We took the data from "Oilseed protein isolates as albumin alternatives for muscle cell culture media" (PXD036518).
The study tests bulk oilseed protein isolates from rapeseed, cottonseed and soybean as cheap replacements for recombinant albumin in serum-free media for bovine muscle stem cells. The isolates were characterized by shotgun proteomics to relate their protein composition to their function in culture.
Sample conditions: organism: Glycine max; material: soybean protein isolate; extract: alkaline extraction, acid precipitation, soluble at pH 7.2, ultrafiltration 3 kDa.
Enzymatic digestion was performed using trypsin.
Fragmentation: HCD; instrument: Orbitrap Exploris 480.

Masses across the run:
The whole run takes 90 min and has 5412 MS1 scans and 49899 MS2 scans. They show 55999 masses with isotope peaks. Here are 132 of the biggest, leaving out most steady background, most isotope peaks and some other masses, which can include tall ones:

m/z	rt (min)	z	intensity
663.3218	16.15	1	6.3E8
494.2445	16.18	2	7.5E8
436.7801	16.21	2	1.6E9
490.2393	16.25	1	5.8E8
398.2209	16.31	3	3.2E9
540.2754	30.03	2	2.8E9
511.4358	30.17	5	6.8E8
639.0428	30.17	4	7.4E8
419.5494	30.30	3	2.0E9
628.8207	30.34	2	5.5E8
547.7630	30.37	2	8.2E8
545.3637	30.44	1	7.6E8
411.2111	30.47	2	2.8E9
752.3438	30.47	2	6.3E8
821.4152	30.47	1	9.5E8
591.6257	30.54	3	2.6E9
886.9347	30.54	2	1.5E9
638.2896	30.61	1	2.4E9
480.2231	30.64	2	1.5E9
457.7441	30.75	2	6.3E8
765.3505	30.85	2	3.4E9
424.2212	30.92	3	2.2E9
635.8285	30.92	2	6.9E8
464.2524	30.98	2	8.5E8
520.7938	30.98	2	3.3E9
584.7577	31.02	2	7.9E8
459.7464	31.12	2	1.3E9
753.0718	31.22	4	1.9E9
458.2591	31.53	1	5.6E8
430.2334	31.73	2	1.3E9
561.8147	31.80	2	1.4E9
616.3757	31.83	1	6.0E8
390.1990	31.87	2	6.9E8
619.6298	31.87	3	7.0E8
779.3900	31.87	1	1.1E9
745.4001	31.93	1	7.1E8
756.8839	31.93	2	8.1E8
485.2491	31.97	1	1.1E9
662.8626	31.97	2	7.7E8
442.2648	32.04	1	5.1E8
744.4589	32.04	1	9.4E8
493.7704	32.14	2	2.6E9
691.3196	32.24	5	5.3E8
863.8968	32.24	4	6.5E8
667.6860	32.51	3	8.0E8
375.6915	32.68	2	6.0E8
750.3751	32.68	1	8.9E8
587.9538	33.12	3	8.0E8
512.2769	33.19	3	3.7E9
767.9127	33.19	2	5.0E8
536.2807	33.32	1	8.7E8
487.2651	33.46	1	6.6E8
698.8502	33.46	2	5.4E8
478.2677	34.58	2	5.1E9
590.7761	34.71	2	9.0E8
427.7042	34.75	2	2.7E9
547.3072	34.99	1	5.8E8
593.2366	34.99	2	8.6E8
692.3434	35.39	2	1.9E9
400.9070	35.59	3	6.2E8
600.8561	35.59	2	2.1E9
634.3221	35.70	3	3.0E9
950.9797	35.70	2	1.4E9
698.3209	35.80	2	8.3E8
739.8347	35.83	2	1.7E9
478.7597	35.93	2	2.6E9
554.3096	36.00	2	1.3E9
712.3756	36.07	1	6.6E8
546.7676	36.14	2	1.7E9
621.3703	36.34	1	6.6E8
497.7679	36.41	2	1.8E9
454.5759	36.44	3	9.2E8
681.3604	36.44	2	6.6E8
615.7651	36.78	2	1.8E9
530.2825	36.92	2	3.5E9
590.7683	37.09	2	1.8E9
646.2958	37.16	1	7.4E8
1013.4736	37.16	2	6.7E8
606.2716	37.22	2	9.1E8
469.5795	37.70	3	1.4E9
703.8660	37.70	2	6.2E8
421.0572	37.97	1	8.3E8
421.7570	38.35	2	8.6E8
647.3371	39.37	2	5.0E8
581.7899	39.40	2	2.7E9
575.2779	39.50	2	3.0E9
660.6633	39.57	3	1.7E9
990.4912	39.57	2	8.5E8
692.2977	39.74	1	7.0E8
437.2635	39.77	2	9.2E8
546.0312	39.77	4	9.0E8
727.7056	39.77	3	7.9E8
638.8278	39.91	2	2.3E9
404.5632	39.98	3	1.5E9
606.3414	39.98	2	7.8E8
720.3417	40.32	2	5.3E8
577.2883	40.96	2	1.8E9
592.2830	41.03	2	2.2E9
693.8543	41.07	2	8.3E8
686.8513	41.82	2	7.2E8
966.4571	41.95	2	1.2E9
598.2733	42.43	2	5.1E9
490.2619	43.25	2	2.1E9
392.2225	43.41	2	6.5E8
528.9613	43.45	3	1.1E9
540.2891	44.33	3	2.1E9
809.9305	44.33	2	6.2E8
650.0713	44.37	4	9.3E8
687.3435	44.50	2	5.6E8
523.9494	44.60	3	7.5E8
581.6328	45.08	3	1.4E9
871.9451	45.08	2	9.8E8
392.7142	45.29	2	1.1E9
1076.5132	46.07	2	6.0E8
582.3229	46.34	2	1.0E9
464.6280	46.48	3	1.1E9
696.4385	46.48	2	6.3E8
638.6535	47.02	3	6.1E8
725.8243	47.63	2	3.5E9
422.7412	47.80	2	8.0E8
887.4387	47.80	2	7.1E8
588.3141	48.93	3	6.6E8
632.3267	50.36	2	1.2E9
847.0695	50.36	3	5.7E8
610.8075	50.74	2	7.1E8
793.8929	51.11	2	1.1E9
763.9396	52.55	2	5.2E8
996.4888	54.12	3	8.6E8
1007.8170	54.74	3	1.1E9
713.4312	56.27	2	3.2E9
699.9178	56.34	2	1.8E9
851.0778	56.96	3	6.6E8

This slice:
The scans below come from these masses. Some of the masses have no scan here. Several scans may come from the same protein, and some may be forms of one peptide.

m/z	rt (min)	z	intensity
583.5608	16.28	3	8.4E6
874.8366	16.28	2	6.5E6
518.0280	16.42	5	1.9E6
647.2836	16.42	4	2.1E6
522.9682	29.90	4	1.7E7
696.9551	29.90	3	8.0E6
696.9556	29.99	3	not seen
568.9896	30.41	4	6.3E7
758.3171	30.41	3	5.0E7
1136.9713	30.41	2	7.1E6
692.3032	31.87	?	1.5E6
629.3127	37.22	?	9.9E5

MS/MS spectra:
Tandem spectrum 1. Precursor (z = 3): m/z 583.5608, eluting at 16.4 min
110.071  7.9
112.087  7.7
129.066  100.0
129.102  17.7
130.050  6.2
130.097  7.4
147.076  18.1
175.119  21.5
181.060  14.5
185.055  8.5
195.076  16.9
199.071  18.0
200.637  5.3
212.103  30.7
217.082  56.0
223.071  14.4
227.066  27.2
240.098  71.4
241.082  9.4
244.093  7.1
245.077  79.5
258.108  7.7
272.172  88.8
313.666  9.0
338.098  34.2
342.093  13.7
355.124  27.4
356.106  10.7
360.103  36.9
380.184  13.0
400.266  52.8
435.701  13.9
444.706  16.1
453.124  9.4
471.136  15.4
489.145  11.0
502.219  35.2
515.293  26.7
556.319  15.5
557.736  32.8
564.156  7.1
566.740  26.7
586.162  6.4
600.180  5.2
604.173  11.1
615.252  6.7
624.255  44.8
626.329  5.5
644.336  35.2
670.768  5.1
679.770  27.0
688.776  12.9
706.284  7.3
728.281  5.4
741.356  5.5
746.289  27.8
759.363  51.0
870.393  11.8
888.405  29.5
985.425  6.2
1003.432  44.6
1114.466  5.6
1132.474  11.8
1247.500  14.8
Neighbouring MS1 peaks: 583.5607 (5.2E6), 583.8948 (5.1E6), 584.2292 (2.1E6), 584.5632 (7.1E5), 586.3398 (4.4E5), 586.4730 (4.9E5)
Identified fragments:
m/z 272.172: y2+
m/z 245.077: int(DE)
m/z 240.098: b2-H2O+
m/z 217.082: int(DE-CO)
m/z 400.266: y3+
m/z 759.363: y6+
m/z 624.255: y10++
m/z 1003.432: y8+
m/z 360.103: int(DED)
m/z 502.219: y8++
m/z 644.336: y5+
m/z 557.736: y9-H2O++
m/z 888.405: y7+
m/z 746.289: y12++
m/z 355.124: b3-H2O+
m/z 227.066: int(DE-H2O)
m/z 679.770: y11-H2O++
m/z 515.293: y4+
m/z 566.740: y9++
m/z 175.119: y1+
m/z 444.706: y7++
m/z 1247.500: y10+
m/z 435.701: y7-H2O++
m/z 342.093: int(DED-H2O)
m/z 380.184: y6++
m/z 688.776: y11++
m/z 870.393: y7-H2O+
m/z 1132.474: y9+
m/z 489.145: int(DEDE)
m/z 356.106: b3-NH3+
m/z 241.082: b2-NH3+
m/z 313.666: y5-H2O++
m/z 258.108: b2+
m/z 112.087: immonium R-NH3
m/z 244.093: int(QD)
m/z 615.252: y10-H2O++
m/z 985.425: y8-H2O+
m/z 1114.466: y9-H2O+
m/z 741.356: y6-H2O+
m/z 626.329: y5-H2O+
m/z 200.637: y3++
m/z 600.180: b5-NH3+
Putative peptide: EQDEDEDEDEDKPR (0.99)
Source protein: Glycinin G4 (GY4, P02858)

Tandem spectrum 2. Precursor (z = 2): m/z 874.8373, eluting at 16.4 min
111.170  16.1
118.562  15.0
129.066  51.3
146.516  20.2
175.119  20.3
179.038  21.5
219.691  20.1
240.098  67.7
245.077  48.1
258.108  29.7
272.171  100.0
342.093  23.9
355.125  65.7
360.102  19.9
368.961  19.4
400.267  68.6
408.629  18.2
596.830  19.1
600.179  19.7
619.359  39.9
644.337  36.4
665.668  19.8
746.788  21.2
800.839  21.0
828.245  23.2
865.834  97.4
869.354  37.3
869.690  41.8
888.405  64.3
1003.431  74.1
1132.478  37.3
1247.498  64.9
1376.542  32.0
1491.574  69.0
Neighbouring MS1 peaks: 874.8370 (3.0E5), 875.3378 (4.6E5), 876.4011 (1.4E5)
Same neutral mass as scan 1, in a different charge state and at about the same time. Recurring here: scan 1's y1+, y2+, y3+, y5+, y7+, y8+, y9+ and y10+.
Identified fragments:
m/z 272.171: y2+
m/z 865.834: prec-H2O++
m/z 1003.431: y8+
m/z 1491.574: y12+
m/z 400.267: y3+
m/z 240.098: b2-H2O+
m/z 355.125: b3-H2O+
m/z 1247.498: y10+
m/z 888.405: y7+
m/z 245.077: int(DE)
m/z 1132.478: y9+
m/z 644.337: y5+
m/z 1376.542: y11+
m/z 258.108: b2+
m/z 342.093: int(DED-H2O)
m/z 175.119: y1+
m/z 360.102: int(DED)
m/z 600.179: b5-NH3+
Putative peptide: EQDEDEDEDEDKPR (0.99)
Source protein: Glycinin G4 (GY4, P02858)

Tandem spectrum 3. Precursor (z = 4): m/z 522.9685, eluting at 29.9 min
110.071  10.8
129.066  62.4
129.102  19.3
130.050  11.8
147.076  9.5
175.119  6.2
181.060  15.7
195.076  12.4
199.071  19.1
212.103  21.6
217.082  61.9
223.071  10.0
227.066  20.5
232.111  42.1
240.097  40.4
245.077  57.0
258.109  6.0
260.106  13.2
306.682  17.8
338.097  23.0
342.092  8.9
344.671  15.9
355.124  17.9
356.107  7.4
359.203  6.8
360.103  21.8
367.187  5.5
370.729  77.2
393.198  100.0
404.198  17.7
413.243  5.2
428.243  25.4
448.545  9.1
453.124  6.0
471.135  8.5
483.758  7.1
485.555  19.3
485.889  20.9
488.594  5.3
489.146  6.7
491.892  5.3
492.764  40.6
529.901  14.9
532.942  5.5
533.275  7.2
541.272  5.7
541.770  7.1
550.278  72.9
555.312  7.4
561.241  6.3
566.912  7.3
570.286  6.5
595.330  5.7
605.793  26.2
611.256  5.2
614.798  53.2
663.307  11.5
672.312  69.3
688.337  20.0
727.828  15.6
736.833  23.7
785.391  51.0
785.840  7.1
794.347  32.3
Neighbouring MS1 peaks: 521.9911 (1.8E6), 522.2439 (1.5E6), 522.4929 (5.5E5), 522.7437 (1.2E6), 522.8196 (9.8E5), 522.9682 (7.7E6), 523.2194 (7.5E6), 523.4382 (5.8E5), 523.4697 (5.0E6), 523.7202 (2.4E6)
Relative to scan 1, this peptide measures about 340.18 Da heavier. Recurring here: that scan's b2+ and y1+. Moved by the same mass, divided by the ion's charge: that scan's y3++ to 370.729 (y6++ here), y6++ to 550.278 (y9++ here), y7++ to 614.798 (y10++ here), y8++ to 672.312 (y11++ here), y9++ to 736.833 (y12++ here).
Identified fragments:
m/z 370.729: y6++
m/z 550.278: y9++
m/z 672.312: y11++
m/z 217.082: int(DE-CO)
m/z 245.077: int(DE)
m/z 614.798: y10++
m/z 492.764: y8++
m/z 240.097: b2-H2O+
m/z 794.347: y13++
m/z 605.793: y10-H2O++
m/z 428.243: y7++
m/z 736.833: y12++
m/z 360.103: int(DED)
m/z 227.066: int(DE-H2O)
m/z 355.124: b3-H2O+
m/z 306.682: y5++
m/z 727.828: y12-H2O++
m/z 529.901: y13+++
m/z 663.307: y11-H2O++
m/z 448.545: y11+++
m/z 342.092: int(DED-H2O)
m/z 356.107: b3-NH3+
m/z 483.758: y8-H2O++
m/z 785.840: y13-NH3++
m/z 541.770: y9-NH3++
m/z 359.203: y3+
m/z 489.146: int(DEDE)
m/z 175.119: y1+
m/z 258.109: b2+
m/z 541.272: y9-H2O++
m/z 595.330: y5-NH3+
m/z 367.187: y9+++
m/z 611.256: y15+++
Putative peptide: EQDEDEDEDEDKPRPSR (0.99)
Source protein: Glycinin G4 (GY4, P02858)

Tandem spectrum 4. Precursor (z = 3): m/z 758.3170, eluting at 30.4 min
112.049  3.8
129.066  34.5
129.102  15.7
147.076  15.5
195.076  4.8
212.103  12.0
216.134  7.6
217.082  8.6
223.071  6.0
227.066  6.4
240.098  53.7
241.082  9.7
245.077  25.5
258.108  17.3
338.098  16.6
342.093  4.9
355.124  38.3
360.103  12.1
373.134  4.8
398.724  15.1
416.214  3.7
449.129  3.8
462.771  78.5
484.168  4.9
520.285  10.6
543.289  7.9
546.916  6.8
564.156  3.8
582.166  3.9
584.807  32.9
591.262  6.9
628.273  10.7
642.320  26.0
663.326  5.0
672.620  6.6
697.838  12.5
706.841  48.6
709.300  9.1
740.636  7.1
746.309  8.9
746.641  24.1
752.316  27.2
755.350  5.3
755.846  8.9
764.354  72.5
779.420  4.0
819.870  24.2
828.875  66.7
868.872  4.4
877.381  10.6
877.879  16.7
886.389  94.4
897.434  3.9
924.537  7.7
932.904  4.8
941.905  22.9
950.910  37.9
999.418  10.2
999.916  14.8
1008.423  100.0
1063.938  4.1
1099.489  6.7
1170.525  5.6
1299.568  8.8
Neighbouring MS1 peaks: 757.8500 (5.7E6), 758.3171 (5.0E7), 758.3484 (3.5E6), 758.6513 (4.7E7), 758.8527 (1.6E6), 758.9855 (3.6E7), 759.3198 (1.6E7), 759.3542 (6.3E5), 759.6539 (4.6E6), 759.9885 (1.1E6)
Compared with scan 3, this peptide measures about 184.08 Da heavier. The peaks in common include scan 3's b2+. Shifted by that mass, divided by the ion's charge: that scan's y3+ to 543.289 (y5+ here), y5++ to 398.724 (y7++ here), y6++ to 462.771 (y8++ here), y7++ to 520.285 (y9++ here), y8++ to 584.807 (y10++ here).
Identified fragments:
m/z 1008.423: y17++
m/z 886.389: y15++
m/z 462.771: y8++
m/z 764.354: y13++
m/z 828.875: y14++
m/z 240.098: b2-H2O+
m/z 706.841: y12++
m/z 355.124: b3-H2O+
m/z 950.910: y16++
m/z 584.807: y10++
m/z 752.316: prec-H2O+++
m/z 642.320: y11++
m/z 245.077: int(DE)
m/z 819.870: y14-H2O++
m/z 941.905: y16-H2O++
m/z 258.108: b2+
m/z 877.879: y15-NH3++
m/z 398.724: y7++
m/z 999.916: y17-NH3++
m/z 697.838: y12-H2O++
m/z 360.103: int(DED)
m/z 877.381: y15-H2O++
m/z 520.285: y9++
m/z 999.418: y17-H2O++
m/z 241.082: b2-NH3+
m/z 755.846: y13-NH3++
m/z 217.082: int(DE-CO)
m/z 543.289: y5+
m/z 924.537: y8+
m/z 672.620: y17+++
m/z 227.066: int(DE-H2O)
m/z 755.350: y13-H2O++
m/z 342.093: int(DED-H2O)
m/z 484.168: b4-H2O+
m/z 373.134: b3+
m/z 1063.938: y18-NH3++
m/z 779.420: y7-NH3+
Putative peptide: EQDEDEDEDEDKPRPSRPS (0.99)
Source protein: Glycinin G4 (GY4, P02858)

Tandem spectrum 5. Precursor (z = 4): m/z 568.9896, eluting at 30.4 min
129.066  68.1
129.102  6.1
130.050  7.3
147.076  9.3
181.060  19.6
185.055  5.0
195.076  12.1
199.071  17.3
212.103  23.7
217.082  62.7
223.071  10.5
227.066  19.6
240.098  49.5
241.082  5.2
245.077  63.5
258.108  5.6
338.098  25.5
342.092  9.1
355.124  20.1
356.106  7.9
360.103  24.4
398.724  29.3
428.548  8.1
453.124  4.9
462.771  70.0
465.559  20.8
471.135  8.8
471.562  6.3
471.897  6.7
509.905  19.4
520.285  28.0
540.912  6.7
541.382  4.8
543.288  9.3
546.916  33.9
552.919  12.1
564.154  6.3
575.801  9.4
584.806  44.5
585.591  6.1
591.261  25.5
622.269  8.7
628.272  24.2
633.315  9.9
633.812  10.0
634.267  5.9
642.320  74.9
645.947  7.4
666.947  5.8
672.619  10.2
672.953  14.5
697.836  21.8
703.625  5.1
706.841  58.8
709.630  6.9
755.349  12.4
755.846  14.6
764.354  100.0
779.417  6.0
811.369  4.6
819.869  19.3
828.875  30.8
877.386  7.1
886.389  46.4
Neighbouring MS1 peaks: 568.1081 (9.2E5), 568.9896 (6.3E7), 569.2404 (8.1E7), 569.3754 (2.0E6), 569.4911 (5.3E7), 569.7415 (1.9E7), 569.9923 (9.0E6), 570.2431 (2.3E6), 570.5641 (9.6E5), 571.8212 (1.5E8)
Same neutral mass as scan 4, in a different charge state and at about the same time. Recurring here: scan 4's y9++, y10++, y11++, y12++, y13++, y14++, y15++ and y17+++.
Identified fragments:
m/z 764.354: y13++
m/z 642.320: y11++
m/z 462.771: y8++
m/z 245.077: int(DE)
m/z 217.082: int(DE-CO)
m/z 706.841: y12++
m/z 240.098: b2-H2O+
m/z 886.389: y15++
m/z 584.806: y10++
m/z 828.875: y14++
m/z 398.724: y7++
m/z 520.285: y9++
m/z 591.261: y15+++
m/z 360.103: int(DED)
m/z 697.836: y12-H2O++
m/z 355.124: b3-H2O+
m/z 227.066: int(DE-H2O)
m/z 509.905: y13+++
m/z 819.869: y14-H2O++
m/z 755.846: y13-NH3++
m/z 672.953: y17+++ isotope
m/z 755.349: y13-H2O++
m/z 552.919: y14+++
m/z 672.619: y17+++
m/z 633.812: y11-NH3++
m/z 633.315: y11-H2O++
m/z 575.801: y10-H2O++
m/z 543.288: y5+
m/z 342.092: int(DED-H2O)
m/z 428.548: y11+++
m/z 356.106: b3-NH3+
m/z 877.386: y15-H2O++
m/z 471.897: y12+++ isotope
m/z 471.562: y12+++
m/z 779.417: y7-NH3+
m/z 258.108: b2+
m/z 241.082: b2-NH3+
Putative peptide: EQDEDEDEDEDKPRPSRPS (0.99)
Source protein: Glycinin G4 (GY4, P02858)

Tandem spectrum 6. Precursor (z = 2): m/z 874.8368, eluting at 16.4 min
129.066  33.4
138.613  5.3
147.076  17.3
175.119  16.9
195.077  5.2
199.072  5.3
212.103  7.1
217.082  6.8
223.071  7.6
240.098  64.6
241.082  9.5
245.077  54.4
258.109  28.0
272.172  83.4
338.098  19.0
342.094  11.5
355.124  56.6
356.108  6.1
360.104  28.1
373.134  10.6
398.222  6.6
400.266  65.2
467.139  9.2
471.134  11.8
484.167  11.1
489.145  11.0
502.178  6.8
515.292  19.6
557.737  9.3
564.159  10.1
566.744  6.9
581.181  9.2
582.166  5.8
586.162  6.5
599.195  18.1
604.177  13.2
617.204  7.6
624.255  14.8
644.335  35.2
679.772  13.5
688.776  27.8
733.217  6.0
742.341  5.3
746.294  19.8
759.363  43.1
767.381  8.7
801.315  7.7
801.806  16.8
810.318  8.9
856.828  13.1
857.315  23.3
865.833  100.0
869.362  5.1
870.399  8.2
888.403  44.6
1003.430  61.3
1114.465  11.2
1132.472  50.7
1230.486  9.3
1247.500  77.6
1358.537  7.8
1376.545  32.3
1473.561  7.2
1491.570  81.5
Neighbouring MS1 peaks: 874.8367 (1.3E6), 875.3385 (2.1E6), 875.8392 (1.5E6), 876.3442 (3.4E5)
The same precursor as scan 2 and at about the same time. Recurring here: scan 2's y3+, y5+, y7+, y8+, y9+, y10+, y11+ and y12+.
Identified fragments:
m/z 865.833: prec-H2O++
m/z 272.172: y2+
m/z 1491.570: y12+
m/z 1247.500: y10+
m/z 400.266: y3+
m/z 240.098: b2-H2O+
m/z 1003.430: y8+
m/z 355.124: b3-H2O+
m/z 245.077: int(DE)
m/z 1132.472: y9+
m/z 888.403: y7+
m/z 759.363: y6+
m/z 644.335: y5+
m/z 1376.545: y11+
m/z 360.104: int(DED)
m/z 258.109: b2+
m/z 688.776: y11++
m/z 746.294: y12++
m/z 515.292: y4+
m/z 599.195: b5-H2O+
m/z 175.119: y1+
m/z 801.806: y13-NH3++
m/z 624.255: y10++
m/z 679.772: y11-H2O++
m/z 342.094: int(DED-H2O)
m/z 1114.465: y9-H2O+
m/z 484.167: b4-H2O+
m/z 489.145: int(DEDE)
m/z 373.134: b3+
m/z 241.082: b2-NH3+
m/z 557.737: y9-H2O++
m/z 1230.486: y10-NH3+
m/z 810.318: y13++
m/z 870.399: y7-H2O+
m/z 1358.537: y11-H2O+
m/z 801.315: y13-H2O++
m/z 617.204: b5+
m/z 1473.561: y12-H2O+
m/z 566.744: y9++
m/z 502.178: b4+
m/z 217.082: int(DE-CO)
m/z 356.108: b3-NH3+
m/z 742.341: y6-NH3+
Putative peptide: EQDEDEDEDEDKPR (0.99)
Source protein: Glycinin G4 (GY4, P02858)

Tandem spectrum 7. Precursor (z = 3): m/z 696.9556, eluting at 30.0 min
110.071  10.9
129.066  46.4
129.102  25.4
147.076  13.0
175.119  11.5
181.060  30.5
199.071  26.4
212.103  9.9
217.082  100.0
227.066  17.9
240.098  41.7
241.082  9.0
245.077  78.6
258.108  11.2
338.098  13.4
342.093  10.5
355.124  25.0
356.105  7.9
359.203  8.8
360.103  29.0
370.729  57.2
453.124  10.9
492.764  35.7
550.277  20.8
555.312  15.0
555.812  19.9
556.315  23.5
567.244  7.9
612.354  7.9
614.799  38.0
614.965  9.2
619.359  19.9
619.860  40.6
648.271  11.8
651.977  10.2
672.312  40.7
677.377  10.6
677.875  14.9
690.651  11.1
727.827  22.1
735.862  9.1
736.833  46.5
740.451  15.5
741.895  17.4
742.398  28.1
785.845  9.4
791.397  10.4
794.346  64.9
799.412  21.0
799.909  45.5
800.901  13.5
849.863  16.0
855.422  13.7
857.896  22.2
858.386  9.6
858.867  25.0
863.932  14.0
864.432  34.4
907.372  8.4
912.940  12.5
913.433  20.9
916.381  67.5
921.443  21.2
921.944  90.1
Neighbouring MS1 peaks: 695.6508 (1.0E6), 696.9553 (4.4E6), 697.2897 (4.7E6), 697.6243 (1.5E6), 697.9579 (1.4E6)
Same neutral mass as scan 3, in a different charge state and at about the same time. Shared peaks include scan 3's y3+, y6++, y8++, y9++, y10++, y11++, y12++ and y13++.
Identified fragments:
m/z 916.381: y15++
m/z 794.346: y13++
m/z 370.729: y6++
m/z 736.833: y12++
m/z 240.098: b2-H2O+
m/z 672.312: y11++
m/z 614.799: y10++
m/z 492.764: y8++
m/z 360.103: int(DED)
m/z 355.124: b3-H2O+
m/z 858.867: y14++
m/z 727.827: y12-H2O++
m/z 550.277: y9++
m/z 849.863: y14-H2O++
m/z 740.451: y6+
m/z 175.119: y1+
m/z 258.108: b2+
m/z 342.093: int(DED-H2O)
m/z 241.082: b2-NH3+
m/z 359.203: y3+
m/z 907.372: y15-H2O++
m/z 612.354: y5+
m/z 356.105: b3-NH3+
Putative peptide: EQDEDEDEDEDKPRPSR (0.99)
Source protein: Glycinin G4 (GY4, P02858)

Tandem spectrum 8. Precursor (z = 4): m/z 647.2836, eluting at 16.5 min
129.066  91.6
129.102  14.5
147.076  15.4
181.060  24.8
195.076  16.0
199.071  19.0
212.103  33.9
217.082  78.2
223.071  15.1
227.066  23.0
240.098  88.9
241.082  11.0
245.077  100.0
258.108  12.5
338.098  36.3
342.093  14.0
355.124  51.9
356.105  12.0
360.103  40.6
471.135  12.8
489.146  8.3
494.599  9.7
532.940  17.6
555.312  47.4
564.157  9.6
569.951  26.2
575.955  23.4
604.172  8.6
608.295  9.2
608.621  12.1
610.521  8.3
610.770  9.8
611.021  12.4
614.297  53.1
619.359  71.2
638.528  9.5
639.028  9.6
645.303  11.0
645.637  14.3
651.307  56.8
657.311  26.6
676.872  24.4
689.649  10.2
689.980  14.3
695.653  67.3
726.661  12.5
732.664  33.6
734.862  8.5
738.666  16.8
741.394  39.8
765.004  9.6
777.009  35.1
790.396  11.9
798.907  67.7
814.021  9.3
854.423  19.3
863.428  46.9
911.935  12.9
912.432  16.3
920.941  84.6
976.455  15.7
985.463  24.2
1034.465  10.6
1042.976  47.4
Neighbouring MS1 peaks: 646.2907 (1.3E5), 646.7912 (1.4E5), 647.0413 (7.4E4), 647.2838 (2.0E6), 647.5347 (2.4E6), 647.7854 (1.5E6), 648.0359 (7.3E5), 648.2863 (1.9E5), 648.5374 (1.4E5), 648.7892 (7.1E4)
Relative to scan 5, the neutral mass is about 313.18 Da heavier. The peaks in common include that scan's b2+. Moved by the same mass, divided by the ion's charge: that scan's y7++ to 555.312 (y10++ here), y8++ to 619.359 (y11++ here), y9++ to 676.872 (y12++ here), y10++ to 741.394 (y13++ here), y11++ to 798.907 (y14++ here).
Identified fragments:
m/z 245.077: int(DE)
m/z 240.098: b2-H2O+
m/z 920.941: y16++
m/z 217.082: int(DE-CO)
m/z 619.359: y11++
m/z 798.907: y14++
m/z 695.653: y18+++
m/z 614.297: y16+++
m/z 355.124: b3-H2O+
m/z 1042.976: y18++
m/z 555.312: y10++
m/z 863.428: y15++
m/z 360.103: int(DED)
m/z 741.394: y13++
m/z 777.009: y20+++
m/z 657.311: y17+++
m/z 676.872: y12++
m/z 985.463: y17++
m/z 575.955: y15+++
m/z 227.066: int(DE-H2O)
m/z 854.423: y15-H2O++
m/z 532.940: y14+++
m/z 738.666: y19+++
m/z 912.432: y16-NH3++
m/z 976.455: y17-H2O++
m/z 129.102: y1-H2O+
m/z 342.093: int(DED-H2O)
m/z 911.935: y16-H2O++
m/z 258.108: b2+
m/z 356.105: b3-NH3+
m/z 790.396: y14-NH3++
m/z 241.082: b2-NH3+
m/z 1034.465: y18-NH3++
m/z 494.599: y13+++
m/z 489.146: int(DEDE)
Putative peptide: EQDEDEDEDEDKPRPSRPSQGK (0.99)
Source protein: Glycinin G4 (GY4, P02858)

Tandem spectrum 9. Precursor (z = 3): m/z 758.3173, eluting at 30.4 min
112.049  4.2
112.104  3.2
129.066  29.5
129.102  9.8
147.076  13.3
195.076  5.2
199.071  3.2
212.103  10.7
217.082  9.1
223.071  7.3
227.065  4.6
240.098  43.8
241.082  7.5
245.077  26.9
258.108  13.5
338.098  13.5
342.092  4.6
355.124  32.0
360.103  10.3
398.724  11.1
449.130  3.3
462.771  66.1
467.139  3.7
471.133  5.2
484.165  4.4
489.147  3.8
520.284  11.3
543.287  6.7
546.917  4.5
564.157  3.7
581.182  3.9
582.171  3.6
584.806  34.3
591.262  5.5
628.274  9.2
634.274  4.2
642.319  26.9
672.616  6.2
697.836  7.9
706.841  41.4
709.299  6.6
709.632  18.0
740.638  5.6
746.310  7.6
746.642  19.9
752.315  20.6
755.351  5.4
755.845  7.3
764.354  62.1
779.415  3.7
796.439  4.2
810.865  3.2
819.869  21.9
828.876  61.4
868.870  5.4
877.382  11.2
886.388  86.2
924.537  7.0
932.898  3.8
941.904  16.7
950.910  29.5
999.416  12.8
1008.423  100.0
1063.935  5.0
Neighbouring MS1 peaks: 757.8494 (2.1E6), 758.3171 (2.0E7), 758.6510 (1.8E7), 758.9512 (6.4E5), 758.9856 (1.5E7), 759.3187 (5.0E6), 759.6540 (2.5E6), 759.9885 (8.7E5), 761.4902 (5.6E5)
The same neutral mass as scan 5, in a different charge state and at about the same time. Shared peaks include scan 5's y9++, y10++, y11++, y12++, y13++, y14++, y15++ and y17+++.
Identified fragments:
m/z 1008.423: y17++
m/z 886.388: y15++
m/z 462.771: y8++
m/z 764.354: y13++
m/z 828.876: y14++
m/z 240.098: b2-H2O+
m/z 706.841: y12++
m/z 584.806: y10++
m/z 355.124: b3-H2O+
m/z 950.910: y16++
m/z 245.077: int(DE)
m/z 642.319: y11++
m/z 819.869: y14-H2O++
m/z 752.315: prec-H2O+++
m/z 941.904: y16-H2O++
m/z 258.108: b2+
m/z 999.416: y17-H2O++
m/z 520.284: y9++
m/z 877.382: y15-H2O++
m/z 398.724: y7++
m/z 360.103: int(DED)
m/z 217.082: int(DE-CO)
m/z 697.836: y12-H2O++
m/z 241.082: b2-NH3+
m/z 755.845: y13-NH3++
m/z 924.537: y8+
m/z 543.287: y5+
m/z 672.616: y17+++
m/z 755.351: y13-H2O++
m/z 1063.935: y18-NH3++
m/z 342.092: int(DED-H2O)
m/z 227.065: int(DE-H2O)
m/z 484.165: b4-H2O+
m/z 796.439: y7+
m/z 634.274: y16+++
m/z 489.147: int(DEDE)
m/z 779.415: y7-NH3+
Putative peptide: EQDEDEDEDEDKPRPSRPS (0.99)
Source protein: Glycinin G4 (GY4, P02858)

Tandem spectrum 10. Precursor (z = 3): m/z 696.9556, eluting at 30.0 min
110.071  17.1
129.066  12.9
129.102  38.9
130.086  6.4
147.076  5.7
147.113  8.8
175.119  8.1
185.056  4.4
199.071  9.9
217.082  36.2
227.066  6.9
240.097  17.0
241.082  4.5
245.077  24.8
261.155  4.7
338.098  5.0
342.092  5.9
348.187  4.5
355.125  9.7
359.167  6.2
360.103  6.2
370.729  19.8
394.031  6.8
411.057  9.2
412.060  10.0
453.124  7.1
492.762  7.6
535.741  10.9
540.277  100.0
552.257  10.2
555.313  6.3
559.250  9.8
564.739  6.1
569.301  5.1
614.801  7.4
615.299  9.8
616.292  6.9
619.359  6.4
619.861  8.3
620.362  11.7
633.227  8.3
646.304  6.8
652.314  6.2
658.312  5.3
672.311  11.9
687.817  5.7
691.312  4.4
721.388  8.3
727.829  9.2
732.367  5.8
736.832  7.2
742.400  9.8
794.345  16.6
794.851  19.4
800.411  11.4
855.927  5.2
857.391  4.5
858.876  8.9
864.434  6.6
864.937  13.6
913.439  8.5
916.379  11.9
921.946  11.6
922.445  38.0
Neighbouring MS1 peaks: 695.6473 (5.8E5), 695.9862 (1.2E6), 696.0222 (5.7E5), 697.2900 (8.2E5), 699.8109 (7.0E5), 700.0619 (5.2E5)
The same precursor as scan 7 and at about the same time. The peaks in common include scan 7's y1+, y6++, y8++, y10++, y11++, y12++, y13++ and y15++.
Identified fragments:
m/z 370.729: y6++
m/z 794.851: y13++ isotope
m/z 240.097: b2-H2O+
m/z 794.345: y13++
m/z 916.379: y15++
m/z 672.311: y11++
m/z 615.299: y10++ isotope
m/z 355.125: b3-H2O+
m/z 727.829: y12-H2O++
m/z 175.119: y1+
m/z 492.762: y8++
m/z 614.801: y10++
m/z 736.832: y12++
m/z 241.082: b2-NH3+
Putative peptide: EQDEDEDEDEDKPRPSR (0.99)
Source protein: Glycinin G4 (GY4, P02858)

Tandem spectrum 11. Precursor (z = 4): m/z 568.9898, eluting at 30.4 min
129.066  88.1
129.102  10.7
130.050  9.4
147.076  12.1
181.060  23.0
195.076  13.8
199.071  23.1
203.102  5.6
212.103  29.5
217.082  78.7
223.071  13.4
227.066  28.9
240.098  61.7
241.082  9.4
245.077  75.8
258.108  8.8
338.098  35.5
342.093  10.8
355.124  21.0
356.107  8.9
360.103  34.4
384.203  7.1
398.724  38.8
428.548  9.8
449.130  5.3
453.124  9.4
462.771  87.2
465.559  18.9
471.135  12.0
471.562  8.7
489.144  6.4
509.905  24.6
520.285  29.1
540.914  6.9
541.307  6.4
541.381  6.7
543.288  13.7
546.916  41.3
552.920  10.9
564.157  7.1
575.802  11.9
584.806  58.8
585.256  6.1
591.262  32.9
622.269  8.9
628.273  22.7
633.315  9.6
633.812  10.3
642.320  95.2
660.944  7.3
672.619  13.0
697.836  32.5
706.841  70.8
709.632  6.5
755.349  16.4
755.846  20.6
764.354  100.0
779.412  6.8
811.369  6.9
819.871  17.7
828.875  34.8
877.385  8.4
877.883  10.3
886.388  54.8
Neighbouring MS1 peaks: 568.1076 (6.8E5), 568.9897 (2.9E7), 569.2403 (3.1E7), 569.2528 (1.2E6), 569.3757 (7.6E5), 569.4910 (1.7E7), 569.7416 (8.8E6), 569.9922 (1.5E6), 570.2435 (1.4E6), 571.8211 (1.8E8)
Same neutral mass as scan 9, at another charge and at about the same time. Shared peaks include scan 9's y9++, y10++, y11++, y12++, y13++, y14++, y15++ and y17+++.
Identified fragments:
m/z 764.354: y13++
m/z 642.320: y11++
m/z 462.771: y8++
m/z 217.082: int(DE-CO)
m/z 245.077: int(DE)
m/z 706.841: y12++
m/z 240.098: b2-H2O+
m/z 584.806: y10++
m/z 886.388: y15++
m/z 398.724: y7++
m/z 828.875: y14++
m/z 360.103: int(DED)
m/z 591.262: y15+++
m/z 697.836: y12-H2O++
m/z 520.285: y9++
m/z 227.066: int(DE-H2O)
m/z 509.905: y13+++
m/z 355.124: b3-H2O+
m/z 755.846: y13-NH3++
m/z 819.871: y14-H2O++
m/z 755.349: y13-H2O++
m/z 543.288: y5+
m/z 672.619: y17+++
m/z 575.802: y10-H2O++
m/z 552.920: y14+++
m/z 342.093: int(DED-H2O)
m/z 633.812: y11-NH3++
m/z 877.883: y15-NH3++
m/z 428.548: y11+++
m/z 633.315: y11-H2O++
m/z 241.082: b2-NH3+
m/z 356.107: b3-NH3+
m/z 258.108: b2+
m/z 471.562: y12+++
m/z 877.385: y15-H2O++
m/z 779.412: y7-NH3+
m/z 489.144: int(DEDE)
m/z 203.102: y2+
Putative peptide: EQDEDEDEDEDKPRPSRPS (0.99)
Source protein: Glycinin G4 (GY4, P02858)

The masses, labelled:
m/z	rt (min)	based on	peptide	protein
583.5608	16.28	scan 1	EQDEDEDEDEDKPR	GY4
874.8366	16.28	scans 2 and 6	EQDEDEDEDEDKPR	GY4
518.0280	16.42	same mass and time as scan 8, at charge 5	EQDEDEDEDEDKPRPSRPSQGK	GY4
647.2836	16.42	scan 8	EQDEDEDEDEDKPRPSRPSQGK	GY4
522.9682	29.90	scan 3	EQDEDEDEDEDKPRPSR	GY4
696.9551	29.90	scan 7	EQDEDEDEDEDKPRPSR	GY4
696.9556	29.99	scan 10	EQDEDEDEDEDKPRPSR	GY4
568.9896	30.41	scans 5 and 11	EQDEDEDEDEDKPRPSRPS	GY4
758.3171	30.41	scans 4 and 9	EQDEDEDEDEDKPRPSRPS	GY4
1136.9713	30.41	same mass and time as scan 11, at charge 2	EQDEDEDEDEDKPRPSRPS	GY4
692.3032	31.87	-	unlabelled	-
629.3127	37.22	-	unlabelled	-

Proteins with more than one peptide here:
- Scans 1, 2, 3, 4, 5, 6, 7, 8, 9, 10 and 11: 4 peptides of Glycinin G4 (GY4, P02858). These scans cover residues 309-330 of its 563 residues.